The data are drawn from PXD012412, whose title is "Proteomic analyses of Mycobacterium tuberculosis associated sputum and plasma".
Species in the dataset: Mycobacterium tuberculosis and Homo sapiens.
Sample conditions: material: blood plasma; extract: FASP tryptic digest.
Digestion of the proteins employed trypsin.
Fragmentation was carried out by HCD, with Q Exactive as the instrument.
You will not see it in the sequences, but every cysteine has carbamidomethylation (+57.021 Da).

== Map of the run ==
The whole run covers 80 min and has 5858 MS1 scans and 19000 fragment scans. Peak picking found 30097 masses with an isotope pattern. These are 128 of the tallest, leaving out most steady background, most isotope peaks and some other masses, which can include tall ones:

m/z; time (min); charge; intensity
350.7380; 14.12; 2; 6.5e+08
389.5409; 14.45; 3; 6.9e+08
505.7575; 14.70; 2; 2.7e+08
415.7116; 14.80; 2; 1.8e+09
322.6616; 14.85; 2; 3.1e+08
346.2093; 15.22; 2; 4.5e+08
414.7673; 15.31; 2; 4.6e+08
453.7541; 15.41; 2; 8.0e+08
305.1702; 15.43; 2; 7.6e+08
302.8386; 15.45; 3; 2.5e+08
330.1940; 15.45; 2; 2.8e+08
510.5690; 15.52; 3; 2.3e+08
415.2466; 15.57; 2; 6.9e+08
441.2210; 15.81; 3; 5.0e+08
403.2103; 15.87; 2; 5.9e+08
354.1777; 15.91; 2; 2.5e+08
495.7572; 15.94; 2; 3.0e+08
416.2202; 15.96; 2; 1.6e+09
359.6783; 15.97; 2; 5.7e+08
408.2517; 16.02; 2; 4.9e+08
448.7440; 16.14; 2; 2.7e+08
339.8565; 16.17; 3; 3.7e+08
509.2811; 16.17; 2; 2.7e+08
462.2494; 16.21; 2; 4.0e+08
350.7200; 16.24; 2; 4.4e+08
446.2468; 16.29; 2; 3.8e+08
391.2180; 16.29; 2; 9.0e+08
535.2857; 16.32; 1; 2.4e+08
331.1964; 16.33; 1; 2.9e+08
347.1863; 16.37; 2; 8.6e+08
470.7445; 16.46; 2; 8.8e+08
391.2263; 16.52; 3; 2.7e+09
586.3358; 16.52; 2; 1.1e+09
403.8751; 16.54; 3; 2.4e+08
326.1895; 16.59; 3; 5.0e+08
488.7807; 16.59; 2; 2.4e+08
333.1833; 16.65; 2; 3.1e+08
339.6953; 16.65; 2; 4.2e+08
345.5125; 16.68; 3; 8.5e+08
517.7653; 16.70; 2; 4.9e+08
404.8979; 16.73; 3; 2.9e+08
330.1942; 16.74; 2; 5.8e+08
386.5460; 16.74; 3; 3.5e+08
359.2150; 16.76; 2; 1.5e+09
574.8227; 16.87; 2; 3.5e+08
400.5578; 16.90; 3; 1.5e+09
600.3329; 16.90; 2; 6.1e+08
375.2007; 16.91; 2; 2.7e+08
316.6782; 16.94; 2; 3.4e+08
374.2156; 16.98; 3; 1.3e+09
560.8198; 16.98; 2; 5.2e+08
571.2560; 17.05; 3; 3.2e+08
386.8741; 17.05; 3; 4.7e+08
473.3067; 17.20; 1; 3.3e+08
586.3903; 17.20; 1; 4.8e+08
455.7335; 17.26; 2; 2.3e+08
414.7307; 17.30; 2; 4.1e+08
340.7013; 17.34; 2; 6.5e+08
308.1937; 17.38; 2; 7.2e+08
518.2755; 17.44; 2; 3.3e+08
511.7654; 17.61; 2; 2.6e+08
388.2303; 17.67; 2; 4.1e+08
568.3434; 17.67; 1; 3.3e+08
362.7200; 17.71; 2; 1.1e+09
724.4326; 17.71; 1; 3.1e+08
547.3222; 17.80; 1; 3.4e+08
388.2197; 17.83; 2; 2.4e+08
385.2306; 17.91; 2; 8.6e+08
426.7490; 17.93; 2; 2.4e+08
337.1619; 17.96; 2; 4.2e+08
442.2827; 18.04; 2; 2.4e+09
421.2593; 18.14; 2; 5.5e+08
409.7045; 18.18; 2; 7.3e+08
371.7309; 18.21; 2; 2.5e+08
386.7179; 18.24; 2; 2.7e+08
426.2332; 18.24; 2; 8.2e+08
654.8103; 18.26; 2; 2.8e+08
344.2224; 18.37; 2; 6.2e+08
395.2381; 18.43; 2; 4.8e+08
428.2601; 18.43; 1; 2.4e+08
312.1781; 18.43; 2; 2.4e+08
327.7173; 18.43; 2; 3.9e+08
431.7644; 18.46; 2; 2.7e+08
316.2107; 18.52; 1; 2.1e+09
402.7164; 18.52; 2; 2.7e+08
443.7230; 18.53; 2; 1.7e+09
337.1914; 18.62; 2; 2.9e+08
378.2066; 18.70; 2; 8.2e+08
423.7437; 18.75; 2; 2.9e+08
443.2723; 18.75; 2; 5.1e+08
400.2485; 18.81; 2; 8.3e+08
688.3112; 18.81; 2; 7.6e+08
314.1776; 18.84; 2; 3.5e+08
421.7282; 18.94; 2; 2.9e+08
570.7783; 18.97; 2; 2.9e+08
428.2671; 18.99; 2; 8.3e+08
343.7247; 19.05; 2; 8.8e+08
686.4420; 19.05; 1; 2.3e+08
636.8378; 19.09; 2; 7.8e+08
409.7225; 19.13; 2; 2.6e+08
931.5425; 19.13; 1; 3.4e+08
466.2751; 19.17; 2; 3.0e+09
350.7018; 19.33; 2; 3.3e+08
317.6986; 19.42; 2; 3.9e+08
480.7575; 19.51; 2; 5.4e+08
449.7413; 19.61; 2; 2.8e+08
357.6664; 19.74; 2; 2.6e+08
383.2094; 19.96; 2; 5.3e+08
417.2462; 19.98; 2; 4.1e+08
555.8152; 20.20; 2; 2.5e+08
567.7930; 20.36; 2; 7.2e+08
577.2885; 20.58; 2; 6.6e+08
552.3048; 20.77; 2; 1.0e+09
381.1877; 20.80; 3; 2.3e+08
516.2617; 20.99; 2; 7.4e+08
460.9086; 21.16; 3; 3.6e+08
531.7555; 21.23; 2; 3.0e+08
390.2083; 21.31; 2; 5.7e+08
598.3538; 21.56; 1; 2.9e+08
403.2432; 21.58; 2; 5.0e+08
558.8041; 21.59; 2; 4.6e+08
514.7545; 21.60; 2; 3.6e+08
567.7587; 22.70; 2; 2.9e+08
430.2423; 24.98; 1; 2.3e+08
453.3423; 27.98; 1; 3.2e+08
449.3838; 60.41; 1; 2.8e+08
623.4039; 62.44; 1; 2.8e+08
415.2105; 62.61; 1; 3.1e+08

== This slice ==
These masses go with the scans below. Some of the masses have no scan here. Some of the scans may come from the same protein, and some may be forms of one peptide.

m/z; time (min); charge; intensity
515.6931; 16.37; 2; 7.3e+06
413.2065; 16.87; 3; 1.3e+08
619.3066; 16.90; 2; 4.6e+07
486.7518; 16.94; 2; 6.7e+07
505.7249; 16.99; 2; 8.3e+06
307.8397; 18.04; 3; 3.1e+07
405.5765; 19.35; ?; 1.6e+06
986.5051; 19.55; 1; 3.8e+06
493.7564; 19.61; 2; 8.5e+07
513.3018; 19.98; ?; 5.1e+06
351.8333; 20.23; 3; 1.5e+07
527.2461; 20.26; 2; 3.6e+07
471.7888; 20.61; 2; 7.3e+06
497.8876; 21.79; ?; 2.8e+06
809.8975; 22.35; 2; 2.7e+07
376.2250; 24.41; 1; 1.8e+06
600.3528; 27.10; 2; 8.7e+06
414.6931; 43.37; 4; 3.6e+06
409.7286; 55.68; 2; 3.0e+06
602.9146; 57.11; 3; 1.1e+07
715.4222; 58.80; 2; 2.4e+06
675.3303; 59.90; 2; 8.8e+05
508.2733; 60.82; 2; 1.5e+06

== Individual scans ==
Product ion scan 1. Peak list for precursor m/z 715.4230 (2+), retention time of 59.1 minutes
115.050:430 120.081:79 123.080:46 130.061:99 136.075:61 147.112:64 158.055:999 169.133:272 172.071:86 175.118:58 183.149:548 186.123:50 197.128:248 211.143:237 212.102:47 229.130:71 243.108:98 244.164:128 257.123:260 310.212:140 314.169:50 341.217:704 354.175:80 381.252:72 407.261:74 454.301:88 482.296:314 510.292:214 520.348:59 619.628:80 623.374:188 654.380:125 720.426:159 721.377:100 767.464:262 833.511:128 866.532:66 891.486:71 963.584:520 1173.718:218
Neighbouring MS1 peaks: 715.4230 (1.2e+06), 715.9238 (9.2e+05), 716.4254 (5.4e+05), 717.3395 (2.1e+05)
Interpretation: (+43.01)-NVPLPVIAELPPK
Est. probability: 90%
Runners-up: -
Fragment ions: 130.061 is a1 | 147.112 is y1 | 158.055 is b1 | 169.133 is internal VP-CO | 183.149 is internal PL-CO | 197.128 is internal VP | 211.143 is internal PL | 229.130 is a2 | 244.164 is y2 | 257.123 is b2 | 310.212 is internal VPL | 314.169 is internal IAE | 341.217 is y3 | 354.175 is b3 | 407.261 is internal VPLP | 454.301 is y4 | 482.296 is y9²⁺ | 510.292 is internal PVIAE | 520.348 is internal PLPVI | 623.374 is internal PVIAEL | 654.380 is y6 | 767.464 is y7 | 866.532 is y8 | 963.584 is y9 | 1173.718 is y11

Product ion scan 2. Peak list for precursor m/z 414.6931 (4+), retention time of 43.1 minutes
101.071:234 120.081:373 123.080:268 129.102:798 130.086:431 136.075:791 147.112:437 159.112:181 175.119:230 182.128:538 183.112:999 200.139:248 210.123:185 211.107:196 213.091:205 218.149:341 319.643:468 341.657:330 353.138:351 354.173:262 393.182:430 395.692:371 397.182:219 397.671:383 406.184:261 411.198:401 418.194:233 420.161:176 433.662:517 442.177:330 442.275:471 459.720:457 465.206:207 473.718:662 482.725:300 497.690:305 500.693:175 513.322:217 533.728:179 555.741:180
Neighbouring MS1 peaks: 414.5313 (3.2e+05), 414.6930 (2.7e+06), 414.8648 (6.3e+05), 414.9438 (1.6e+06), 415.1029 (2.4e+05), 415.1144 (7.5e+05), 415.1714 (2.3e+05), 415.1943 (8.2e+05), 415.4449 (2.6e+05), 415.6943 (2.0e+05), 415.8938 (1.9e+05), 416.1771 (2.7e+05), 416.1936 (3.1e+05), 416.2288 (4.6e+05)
Interpretation: QVGSGVTTDQVQAEAK and a calcium ion in place of two protons (+37.947 Da), position not fixed by the fragments
Est. probability: 40%
Runners-up: -
Fragment ions: 101.071 is a1 | 129.102 is y1-H2O | 130.086 is y1-NH3 | 147.112 is y1 | 200.139 is a2 | 210.123 is b2-H2O | 211.107 is b2-NH3 | 218.149 is y2 | 354.173 is b4-H2O | 397.182 is y7-H2O²⁺ | 397.671 is y7-NH3²⁺ | 406.184 is y7²⁺ | 411.198 is b5-H2O | 555.741 is y10-H2O²⁺

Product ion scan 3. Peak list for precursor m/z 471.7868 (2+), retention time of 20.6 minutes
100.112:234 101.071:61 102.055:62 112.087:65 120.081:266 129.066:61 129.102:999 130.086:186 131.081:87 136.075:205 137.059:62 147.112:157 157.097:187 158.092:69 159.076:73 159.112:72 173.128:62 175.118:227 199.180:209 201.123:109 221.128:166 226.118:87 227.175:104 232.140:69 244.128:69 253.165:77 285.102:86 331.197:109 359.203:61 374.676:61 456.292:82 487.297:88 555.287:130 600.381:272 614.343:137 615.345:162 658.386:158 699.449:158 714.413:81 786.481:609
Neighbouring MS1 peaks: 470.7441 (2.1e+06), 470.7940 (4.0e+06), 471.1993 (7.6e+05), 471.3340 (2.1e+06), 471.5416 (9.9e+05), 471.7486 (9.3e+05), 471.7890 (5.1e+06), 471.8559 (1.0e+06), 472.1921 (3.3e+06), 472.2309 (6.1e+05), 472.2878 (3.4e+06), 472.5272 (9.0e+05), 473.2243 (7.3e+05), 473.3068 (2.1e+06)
Interpretation: (+43.01)-ISVIRPSK
Est. probability: 85%
Runners-up: -
Fragment ions: 112.087 is imm(R-NH3) | 129.102 is a1 | 130.086 is y1-NH3 | 147.112 is y1 | 157.097 is b1 | 226.118 is b2-H2O | 244.128 is b2 | 331.197 is y3 | 456.292 is internal SVIR | 487.297 is y4 | 600.381 is y5 | 699.449 is y6 | 786.481 is y7

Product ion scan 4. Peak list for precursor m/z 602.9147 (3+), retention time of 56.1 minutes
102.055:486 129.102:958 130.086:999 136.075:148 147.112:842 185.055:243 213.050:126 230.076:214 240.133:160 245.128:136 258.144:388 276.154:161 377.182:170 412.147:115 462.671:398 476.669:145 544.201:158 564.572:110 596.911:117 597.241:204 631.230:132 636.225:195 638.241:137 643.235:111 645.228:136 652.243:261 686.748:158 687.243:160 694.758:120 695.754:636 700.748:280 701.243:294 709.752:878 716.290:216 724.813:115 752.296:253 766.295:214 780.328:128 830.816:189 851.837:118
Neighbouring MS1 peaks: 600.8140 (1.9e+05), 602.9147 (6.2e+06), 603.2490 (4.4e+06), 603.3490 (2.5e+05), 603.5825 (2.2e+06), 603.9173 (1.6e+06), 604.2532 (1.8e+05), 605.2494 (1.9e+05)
Interpretation: DNENVVNEYSSELEK with a calcium ion in place of two protons (+37.947 Da) (unlocalised)
Est. probability: 40%
Runners-up: -
Fragment ions: 102.055 is imm(E) | 129.102 is y1-H2O | 130.086 is y1-NH3 | 136.075 is imm(Y) | 147.112 is y1 | 213.050 is b2-NH3 | 230.076 is b2 | 258.144 is y2-H2O | 276.154 is y2 | 564.572 is y14³⁺ | 596.911 is p-H2O³⁺ | 597.241 is p-NH3³⁺ | 716.290 is y12-NH3²⁺ | 724.813 is y12²⁺ | 780.328 is y13-H2O²⁺

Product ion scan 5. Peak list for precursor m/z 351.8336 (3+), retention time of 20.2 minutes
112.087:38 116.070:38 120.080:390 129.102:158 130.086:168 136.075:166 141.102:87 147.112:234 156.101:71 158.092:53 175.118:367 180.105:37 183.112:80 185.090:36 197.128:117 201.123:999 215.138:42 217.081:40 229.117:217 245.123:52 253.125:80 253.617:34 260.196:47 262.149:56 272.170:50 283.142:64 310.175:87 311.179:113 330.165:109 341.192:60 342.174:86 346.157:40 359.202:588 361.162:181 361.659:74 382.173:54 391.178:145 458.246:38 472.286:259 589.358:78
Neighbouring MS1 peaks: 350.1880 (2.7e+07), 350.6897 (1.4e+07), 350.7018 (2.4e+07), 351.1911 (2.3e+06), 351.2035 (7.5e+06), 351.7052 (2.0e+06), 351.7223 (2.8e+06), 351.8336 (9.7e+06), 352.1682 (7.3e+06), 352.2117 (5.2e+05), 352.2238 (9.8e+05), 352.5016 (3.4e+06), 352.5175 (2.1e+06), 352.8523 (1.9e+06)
Interpretation: DISEVVTPR with a calcium ion in place of two protons (+37.947 Da); the site is not settled
Est. probability: 90%
Runners-up: -
Fragment ions: 112.087 is imm(R-NH3) | 158.092 is y1-NH3 | 175.118 is y1 | 201.123 is a2 | 229.117 is b2 | 272.170 is y2 | 346.157 is p-NH3³⁺ | 361.162 is y6-NH3²⁺ | 472.286 is y4

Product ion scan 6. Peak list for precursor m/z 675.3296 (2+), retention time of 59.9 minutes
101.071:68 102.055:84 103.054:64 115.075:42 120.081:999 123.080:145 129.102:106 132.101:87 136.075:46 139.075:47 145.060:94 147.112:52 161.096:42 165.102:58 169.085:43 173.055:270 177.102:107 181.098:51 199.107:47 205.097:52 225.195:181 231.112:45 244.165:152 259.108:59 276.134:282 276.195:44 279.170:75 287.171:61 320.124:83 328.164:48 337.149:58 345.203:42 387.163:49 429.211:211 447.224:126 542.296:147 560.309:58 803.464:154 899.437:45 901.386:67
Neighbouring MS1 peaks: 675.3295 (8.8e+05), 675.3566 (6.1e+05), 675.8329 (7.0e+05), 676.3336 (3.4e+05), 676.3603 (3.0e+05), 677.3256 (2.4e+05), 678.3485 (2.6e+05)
Interpretation: (+43.01)-EKLQDEDLGFL
Est. probability: 90%
Runners-up: -
Fragment ions: 101.071 is imm(Q) | 102.055 is imm(E) | 120.081 is imm(F) | 132.101 is y1 | 145.060 is a1 | 173.055 is b1 | 279.170 is y2 | 542.296 is b4 | 901.386 is b7

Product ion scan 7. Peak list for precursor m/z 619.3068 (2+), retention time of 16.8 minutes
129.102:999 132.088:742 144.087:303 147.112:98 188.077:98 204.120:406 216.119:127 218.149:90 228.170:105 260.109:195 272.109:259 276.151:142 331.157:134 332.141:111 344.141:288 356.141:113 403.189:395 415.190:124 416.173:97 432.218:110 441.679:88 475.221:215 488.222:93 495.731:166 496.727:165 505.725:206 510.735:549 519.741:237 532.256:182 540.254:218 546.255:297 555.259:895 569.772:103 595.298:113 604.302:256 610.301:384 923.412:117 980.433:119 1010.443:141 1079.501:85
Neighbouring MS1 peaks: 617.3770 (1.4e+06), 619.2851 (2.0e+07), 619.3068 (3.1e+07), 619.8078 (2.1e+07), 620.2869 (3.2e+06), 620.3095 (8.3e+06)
Interpretation: VKSPELQAEAK with a calcium ion in place of two protons (+37.947 Da) (unlocalised)
Est. probability: 90%
Runners-up: -
Fragment ions: 129.102 is y1-H2O | 147.112 is y1 | 218.149 is y2 | 228.170 is b2 | 505.725 is y9²⁺ | 510.735 is b9²⁺ | 546.255 is b10²⁺ | 569.772 is y10²⁺ | 610.301 is p-H2O²⁺ | 923.412 is y8 | 1010.443 is y9

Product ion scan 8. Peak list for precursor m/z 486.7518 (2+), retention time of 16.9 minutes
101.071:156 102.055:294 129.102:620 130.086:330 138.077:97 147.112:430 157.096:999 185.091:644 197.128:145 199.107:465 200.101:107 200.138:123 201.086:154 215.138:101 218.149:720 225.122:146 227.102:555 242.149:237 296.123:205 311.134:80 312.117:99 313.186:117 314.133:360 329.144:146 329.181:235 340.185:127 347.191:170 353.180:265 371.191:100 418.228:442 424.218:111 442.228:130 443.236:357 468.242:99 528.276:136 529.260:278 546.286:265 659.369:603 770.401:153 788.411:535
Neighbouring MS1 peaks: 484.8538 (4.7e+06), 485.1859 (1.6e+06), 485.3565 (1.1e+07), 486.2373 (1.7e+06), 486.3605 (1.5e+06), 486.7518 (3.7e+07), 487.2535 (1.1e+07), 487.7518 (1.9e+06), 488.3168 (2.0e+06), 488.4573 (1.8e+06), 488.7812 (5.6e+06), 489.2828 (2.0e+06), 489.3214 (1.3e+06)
Interpretation: SPELQAEAK
Est. probability: 99%
Runners-up: -
Fragment ions: 101.071 is imm(Q) | 102.055 is imm(E) | 129.102 is y1-H2O | 130.086 is y1-NH3 | 147.112 is y1 | 157.096 is a2 | 185.091 is b2 | 199.107 is internal PE-CO | 200.101 is internal QA | 200.138 is y2-H2O | 201.086 is internal AE | 218.149 is y2 | 227.102 is internal PE | 242.149 is internal LQ | 296.123 is b3-H2O | 311.134 is internal QAE-H2O | 313.186 is internal LQA | 314.133 is b3 | 329.144 is internal QAE | 329.181 is y3-H2O | 340.185 is internal PEL | 347.191 is y3 | 353.180 is internal ELQ-H2O | 371.191 is internal ELQ | 418.228 is y4 | 442.228 is internal ELQA | 443.236 is y8²⁺ | 468.242 is internal PELQ | 528.276 is y5-H2O | 529.260 is y5-NH3 | 546.286 is y5 | 659.369 is y6 | 770.401 is y7-H2O | 788.411 is y7

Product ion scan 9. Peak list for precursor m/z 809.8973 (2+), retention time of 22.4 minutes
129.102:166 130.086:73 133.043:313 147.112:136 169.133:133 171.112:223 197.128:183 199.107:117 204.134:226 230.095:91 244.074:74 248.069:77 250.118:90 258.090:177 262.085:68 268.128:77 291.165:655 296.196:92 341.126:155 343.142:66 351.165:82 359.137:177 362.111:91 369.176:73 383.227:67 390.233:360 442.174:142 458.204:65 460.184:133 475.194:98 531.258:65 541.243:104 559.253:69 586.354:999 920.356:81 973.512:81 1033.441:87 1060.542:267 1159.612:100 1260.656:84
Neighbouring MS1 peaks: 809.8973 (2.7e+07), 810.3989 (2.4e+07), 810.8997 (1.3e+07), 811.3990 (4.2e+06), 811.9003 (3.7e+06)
Interpretation: TPCTVSCNIPVVSGK
Est. probability: 98%
Runners-up: -
Fragment ions: 129.102 is y1-H2O | 130.086 is y1-NH3 | 133.043 is imm(C(cam)) | 147.112 is y1 | 169.133 is internal PV-CO | 171.112 is a2 | 197.128 is internal PV | 199.107 is b2 | 204.134 is y2 | 230.095 is internal PC-CO | 244.074 is internal CT-H2O | 248.069 is internal SC | 258.090 is internal PC | 262.085 is internal CT | 291.165 is y3 | 296.196 is internal PVV | 341.126 is b3-H2O | 359.137 is b3 | 362.111 is internal SCN | 383.227 is internal PVVS | 390.233 is y4 | 442.174 is b4-H2O | 458.204 is internal PCTV | 460.184 is b4 | 475.194 is internal SCNI | 531.258 is a5 | 541.243 is b5-H2O | 559.253 is b5 | 586.354 is y6 | 920.356 is b8 | 973.512 is y9 | 1033.441 is b9 | 1060.542 is y10 | 1159.612 is y11 | 1260.656 is y12

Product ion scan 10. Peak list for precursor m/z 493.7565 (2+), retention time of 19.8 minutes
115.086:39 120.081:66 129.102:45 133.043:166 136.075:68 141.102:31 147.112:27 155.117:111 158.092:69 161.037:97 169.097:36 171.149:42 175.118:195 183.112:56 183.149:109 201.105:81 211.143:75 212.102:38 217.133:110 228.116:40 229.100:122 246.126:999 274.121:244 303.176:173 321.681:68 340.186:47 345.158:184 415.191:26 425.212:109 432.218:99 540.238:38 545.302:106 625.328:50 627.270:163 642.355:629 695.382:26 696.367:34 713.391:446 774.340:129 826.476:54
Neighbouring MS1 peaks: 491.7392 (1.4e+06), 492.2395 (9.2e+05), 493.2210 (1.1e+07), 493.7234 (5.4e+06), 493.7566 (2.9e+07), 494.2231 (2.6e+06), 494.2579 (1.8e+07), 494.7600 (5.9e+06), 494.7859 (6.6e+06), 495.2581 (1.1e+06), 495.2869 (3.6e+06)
Interpretation: CLAPLEGAR
Est. probability: 99%
Runners-up: -
Fragment ions: 133.043 is a1 | 141.102 is internal AP-CO | 158.092 is y1-NH3 | 169.097 is internal AP | 175.118 is y1 | 183.149 is internal PL-CO | 211.143 is internal PL | 246.126 is a2 | 274.121 is b2 | 303.176 is y3 | 321.681 is y6²⁺ | 340.186 is internal PLE | 345.158 is b3 | 415.191 is y4-NH3 | 432.218 is y4 | 545.302 is y5 | 625.328 is y6-NH3 | 642.355 is y6 | 695.382 is y7-H2O | 696.367 is y7-NH3 | 713.391 is y7 | 826.476 is y8

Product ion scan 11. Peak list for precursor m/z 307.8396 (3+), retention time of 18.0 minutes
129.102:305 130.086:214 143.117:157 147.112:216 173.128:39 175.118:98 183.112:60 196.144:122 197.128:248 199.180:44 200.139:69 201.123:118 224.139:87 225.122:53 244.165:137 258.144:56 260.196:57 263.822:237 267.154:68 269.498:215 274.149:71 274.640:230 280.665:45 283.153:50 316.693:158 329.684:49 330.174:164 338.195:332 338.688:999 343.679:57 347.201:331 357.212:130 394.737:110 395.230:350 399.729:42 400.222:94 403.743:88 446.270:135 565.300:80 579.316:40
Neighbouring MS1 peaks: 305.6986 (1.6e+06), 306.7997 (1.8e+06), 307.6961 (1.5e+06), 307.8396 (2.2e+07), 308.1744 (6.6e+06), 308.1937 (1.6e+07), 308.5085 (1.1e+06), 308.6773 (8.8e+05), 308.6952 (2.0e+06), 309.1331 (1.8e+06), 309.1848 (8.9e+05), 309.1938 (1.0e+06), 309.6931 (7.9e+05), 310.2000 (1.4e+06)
Interpretation: no peptide assigned

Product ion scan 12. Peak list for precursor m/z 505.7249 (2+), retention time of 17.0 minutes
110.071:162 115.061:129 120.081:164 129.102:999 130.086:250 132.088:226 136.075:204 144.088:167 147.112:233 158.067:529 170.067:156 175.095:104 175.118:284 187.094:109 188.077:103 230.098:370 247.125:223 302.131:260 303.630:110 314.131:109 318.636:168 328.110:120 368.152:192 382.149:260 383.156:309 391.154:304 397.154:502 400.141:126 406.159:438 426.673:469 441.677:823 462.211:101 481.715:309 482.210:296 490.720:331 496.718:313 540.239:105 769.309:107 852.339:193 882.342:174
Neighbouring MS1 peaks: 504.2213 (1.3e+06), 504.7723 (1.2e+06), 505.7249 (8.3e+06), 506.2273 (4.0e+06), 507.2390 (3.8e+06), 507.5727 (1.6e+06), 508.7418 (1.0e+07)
Interpretation: SPELQAEAK, carrying a calcium ion in place of two protons (+37.947 Da) at an undetermined site
Est. probability: 35%
Runners-up: -
Fragment ions: 129.102 is y1-H2O | 130.086 is y1-NH3 | 147.112 is y1 | 462.211 is y8²⁺ | 496.718 is p-H2O²⁺

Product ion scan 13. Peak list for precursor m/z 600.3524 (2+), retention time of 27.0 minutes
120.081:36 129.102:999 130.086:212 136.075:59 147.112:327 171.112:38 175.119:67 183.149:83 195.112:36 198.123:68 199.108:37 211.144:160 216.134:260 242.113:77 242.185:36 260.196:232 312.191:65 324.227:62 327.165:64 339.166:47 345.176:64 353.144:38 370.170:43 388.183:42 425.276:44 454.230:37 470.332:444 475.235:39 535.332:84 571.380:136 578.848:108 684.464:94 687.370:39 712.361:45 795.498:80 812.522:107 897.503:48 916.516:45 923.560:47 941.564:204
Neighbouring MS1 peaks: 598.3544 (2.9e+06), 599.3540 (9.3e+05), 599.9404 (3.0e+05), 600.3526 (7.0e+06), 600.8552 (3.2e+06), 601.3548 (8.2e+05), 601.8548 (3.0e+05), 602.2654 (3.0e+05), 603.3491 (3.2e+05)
Interpretation: (+43.01)-SKEQLTPLIK
Est. probability: 90%
Runners-up: -
Fragment ions: 129.102 is y1-H2O | 130.086 is y1-NH3 | 147.112 is y1 | 171.112 is internal TP-CO | 183.149 is internal PL-CO | 199.108 is internal TP | 211.144 is internal PL | 242.113 is b2-NH3 | 242.185 is y2-H2O | 260.196 is y2 | 312.191 is internal LTP | 324.227 is internal PLI | 370.170 is b3-H2O | 388.183 is b3 | 425.276 is internal LTPL | 470.332 is y4 | 535.332 is y9²⁺ | 571.380 is y5 | 684.464 is y6 | 712.361 is b6-H2O | 795.498 is y7-NH3 | 812.522 is y7 | 923.560 is y8-H2O | 941.564 is y8

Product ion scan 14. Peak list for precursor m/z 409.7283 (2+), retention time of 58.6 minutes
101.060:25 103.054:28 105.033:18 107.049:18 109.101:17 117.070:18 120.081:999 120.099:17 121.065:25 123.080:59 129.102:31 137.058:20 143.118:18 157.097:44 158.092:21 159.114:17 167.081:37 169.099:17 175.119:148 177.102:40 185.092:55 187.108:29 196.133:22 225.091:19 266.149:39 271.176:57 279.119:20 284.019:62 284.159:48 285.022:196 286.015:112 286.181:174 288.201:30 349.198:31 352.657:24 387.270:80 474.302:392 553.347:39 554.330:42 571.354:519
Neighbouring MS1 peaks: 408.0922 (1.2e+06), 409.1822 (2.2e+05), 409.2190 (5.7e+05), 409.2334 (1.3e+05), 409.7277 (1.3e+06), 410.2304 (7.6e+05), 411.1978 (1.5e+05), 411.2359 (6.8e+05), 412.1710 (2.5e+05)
Interpretation: (+43.01)-GFPSVLR
Est. probability: 85%
Runners-up: -
Fragment ions: 120.081 is imm(F) | 157.097 is internal PS-CO | 158.092 is y1-NH3 | 159.114 is internal SV-CO | 167.081 is internal PS-H2O | 175.119 is y1 | 185.092 is internal PS | 187.108 is internal SV | 266.149 is internal PSV-H2O | 271.176 is y2-NH3 | 284.159 is internal PSV | 286.181 is y5²⁺ | 288.201 is y2 | 387.270 is y3 | 474.302 is y4 | 553.347 is y5-H2O | 554.330 is y5-NH3 | 571.354 is y5

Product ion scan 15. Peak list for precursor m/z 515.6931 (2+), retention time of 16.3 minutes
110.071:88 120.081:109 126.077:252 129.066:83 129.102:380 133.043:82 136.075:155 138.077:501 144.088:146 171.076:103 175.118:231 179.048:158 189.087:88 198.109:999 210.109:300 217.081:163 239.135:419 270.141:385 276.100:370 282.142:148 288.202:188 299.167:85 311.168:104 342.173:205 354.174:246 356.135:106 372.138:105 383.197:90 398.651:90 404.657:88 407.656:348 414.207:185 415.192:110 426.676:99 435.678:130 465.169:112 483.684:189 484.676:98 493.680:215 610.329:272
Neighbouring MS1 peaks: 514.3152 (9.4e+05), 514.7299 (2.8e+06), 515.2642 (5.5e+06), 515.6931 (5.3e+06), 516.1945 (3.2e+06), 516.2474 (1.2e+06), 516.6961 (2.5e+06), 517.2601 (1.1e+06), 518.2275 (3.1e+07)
Interpretation: TDASDVKPC plus a calcium ion in place of two protons (+37.947 Da), site not determined
Est. probability: 90%
Runners-up: -
Fragment ions: 133.043 is imm(C(cam)) | 179.048 is y1 | 189.087 is a2 | 217.081 is b2 | 276.100 is y2 | 372.138 is y6²⁺ | 398.651 is y7-H2O²⁺ | 407.656 is y7²⁺ | 426.676 is b8²⁺ | 465.169 is y8²⁺

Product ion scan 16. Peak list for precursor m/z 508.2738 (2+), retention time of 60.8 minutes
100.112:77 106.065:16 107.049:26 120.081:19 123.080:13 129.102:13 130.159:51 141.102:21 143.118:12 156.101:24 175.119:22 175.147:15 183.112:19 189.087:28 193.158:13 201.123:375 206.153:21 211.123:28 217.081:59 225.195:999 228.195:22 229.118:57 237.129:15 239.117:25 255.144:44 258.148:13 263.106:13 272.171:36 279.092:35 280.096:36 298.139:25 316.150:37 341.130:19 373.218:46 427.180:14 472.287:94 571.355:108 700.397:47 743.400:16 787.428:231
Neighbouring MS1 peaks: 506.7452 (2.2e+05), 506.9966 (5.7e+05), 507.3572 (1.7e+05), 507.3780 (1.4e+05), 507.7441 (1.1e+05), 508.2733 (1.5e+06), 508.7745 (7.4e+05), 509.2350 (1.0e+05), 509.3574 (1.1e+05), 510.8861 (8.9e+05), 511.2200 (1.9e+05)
Relative to scan 5, this peptide measures about 37.95 Da lighter. The peaks in common include scan 5's b2, y1, y2 and y4.
Interpretation: DISEVVTPR
Est. probability: 99%
Runners-up: -
Fragment ions: 175.119 is y1 | 189.087 is internal SE-CO | 201.123 is a2 | 217.081 is internal SE | 229.118 is b2 | 255.144 is y2-NH3 | 272.171 is y2 | 298.139 is b3-H2O | 316.150 is b3 | 373.218 is y3 | 427.180 is b4-H2O | 472.287 is y4 | 571.355 is y5 | 700.397 is y6 | 787.428 is y7

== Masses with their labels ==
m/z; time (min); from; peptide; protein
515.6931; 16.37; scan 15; TDASDVKPC and a calcium ion in place of two protons (+37.947 Da), position not fixed by the fragments; APOH
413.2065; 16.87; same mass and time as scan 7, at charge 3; VKSPELQAEAK, carrying a calcium ion in place of two protons (+37.947 Da) at an undetermined site; APOA2
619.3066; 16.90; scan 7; VKSPELQAEAK with a calcium ion in place of two protons (+37.947 Da) (unlocalised); APOA2
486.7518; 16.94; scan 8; SPELQAEAK; APOA2
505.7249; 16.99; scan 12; SPELQAEAK with a calcium ion in place of two protons (+37.947 Da); the site is not settled (only a guess); APOA2, if the peptide is right
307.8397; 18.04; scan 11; unknown; -
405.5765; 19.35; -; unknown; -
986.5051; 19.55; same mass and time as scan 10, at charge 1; CLAPLEGAR; A1BG
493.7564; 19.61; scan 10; CLAPLEGAR; A1BG
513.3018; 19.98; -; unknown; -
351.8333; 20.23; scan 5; DISEVVTPR plus a calcium ion in place of two protons (+37.947 Da), site not determined; CFB
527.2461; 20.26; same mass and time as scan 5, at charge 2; DISEVVTPR plus a calcium ion in place of two protons (+37.947 Da), site not determined; CFB
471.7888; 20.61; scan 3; (+43.01)-ISVIRPSK; CFB
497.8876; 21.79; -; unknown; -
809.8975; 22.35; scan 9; TPCTVSCNIPVVSGK; FGB
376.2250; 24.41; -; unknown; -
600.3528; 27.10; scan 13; (+43.01)-SKEQLTPLIK; APOA2
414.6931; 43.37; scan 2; QVGSGVTTDQVQAEAK + a calcium ion in place of two protons (+37.947 Da) (site open) (only a guess); IGHM (or a close relative), if the peptide is right
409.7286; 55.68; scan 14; (+43.01)-GFPSVLR; IGHM (or a close relative)
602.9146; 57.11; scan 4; DNENVVNEYSSELEK plus a calcium ion in place of two protons (+37.947 Da), site not determined (only a guess); FGB, if the peptide is right
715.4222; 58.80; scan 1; (+43.01)-NVPLPVIAELPPK; IGHM (or a close relative)
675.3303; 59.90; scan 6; (+43.01)-EKLQDEDLGFL; CFB
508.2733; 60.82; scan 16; DISEVVTPR; CFB

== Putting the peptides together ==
- Scans 1 and 14: 2 peptides of Immunoglobulin heavy constant mu (IGHM, P01871). These scans cover residues 55-61 and 100-112 of its 474 residues. Each could also come from a close relative. Scan 2 may belong here too.
- Scans 3, 5, 6 and 16: 3 peptides of Complement factor B (CFB, P00751). These scans cover residues 499-506, 671-679 and 754-764 of its 764 residues.
- Scans 7, 8 and 13: 3 peptides of Apolipoprotein A-II (APOA2, P02652). These scans cover residues 52-62 and 68-77 of its 100 residues. Scan 12 may belong here too.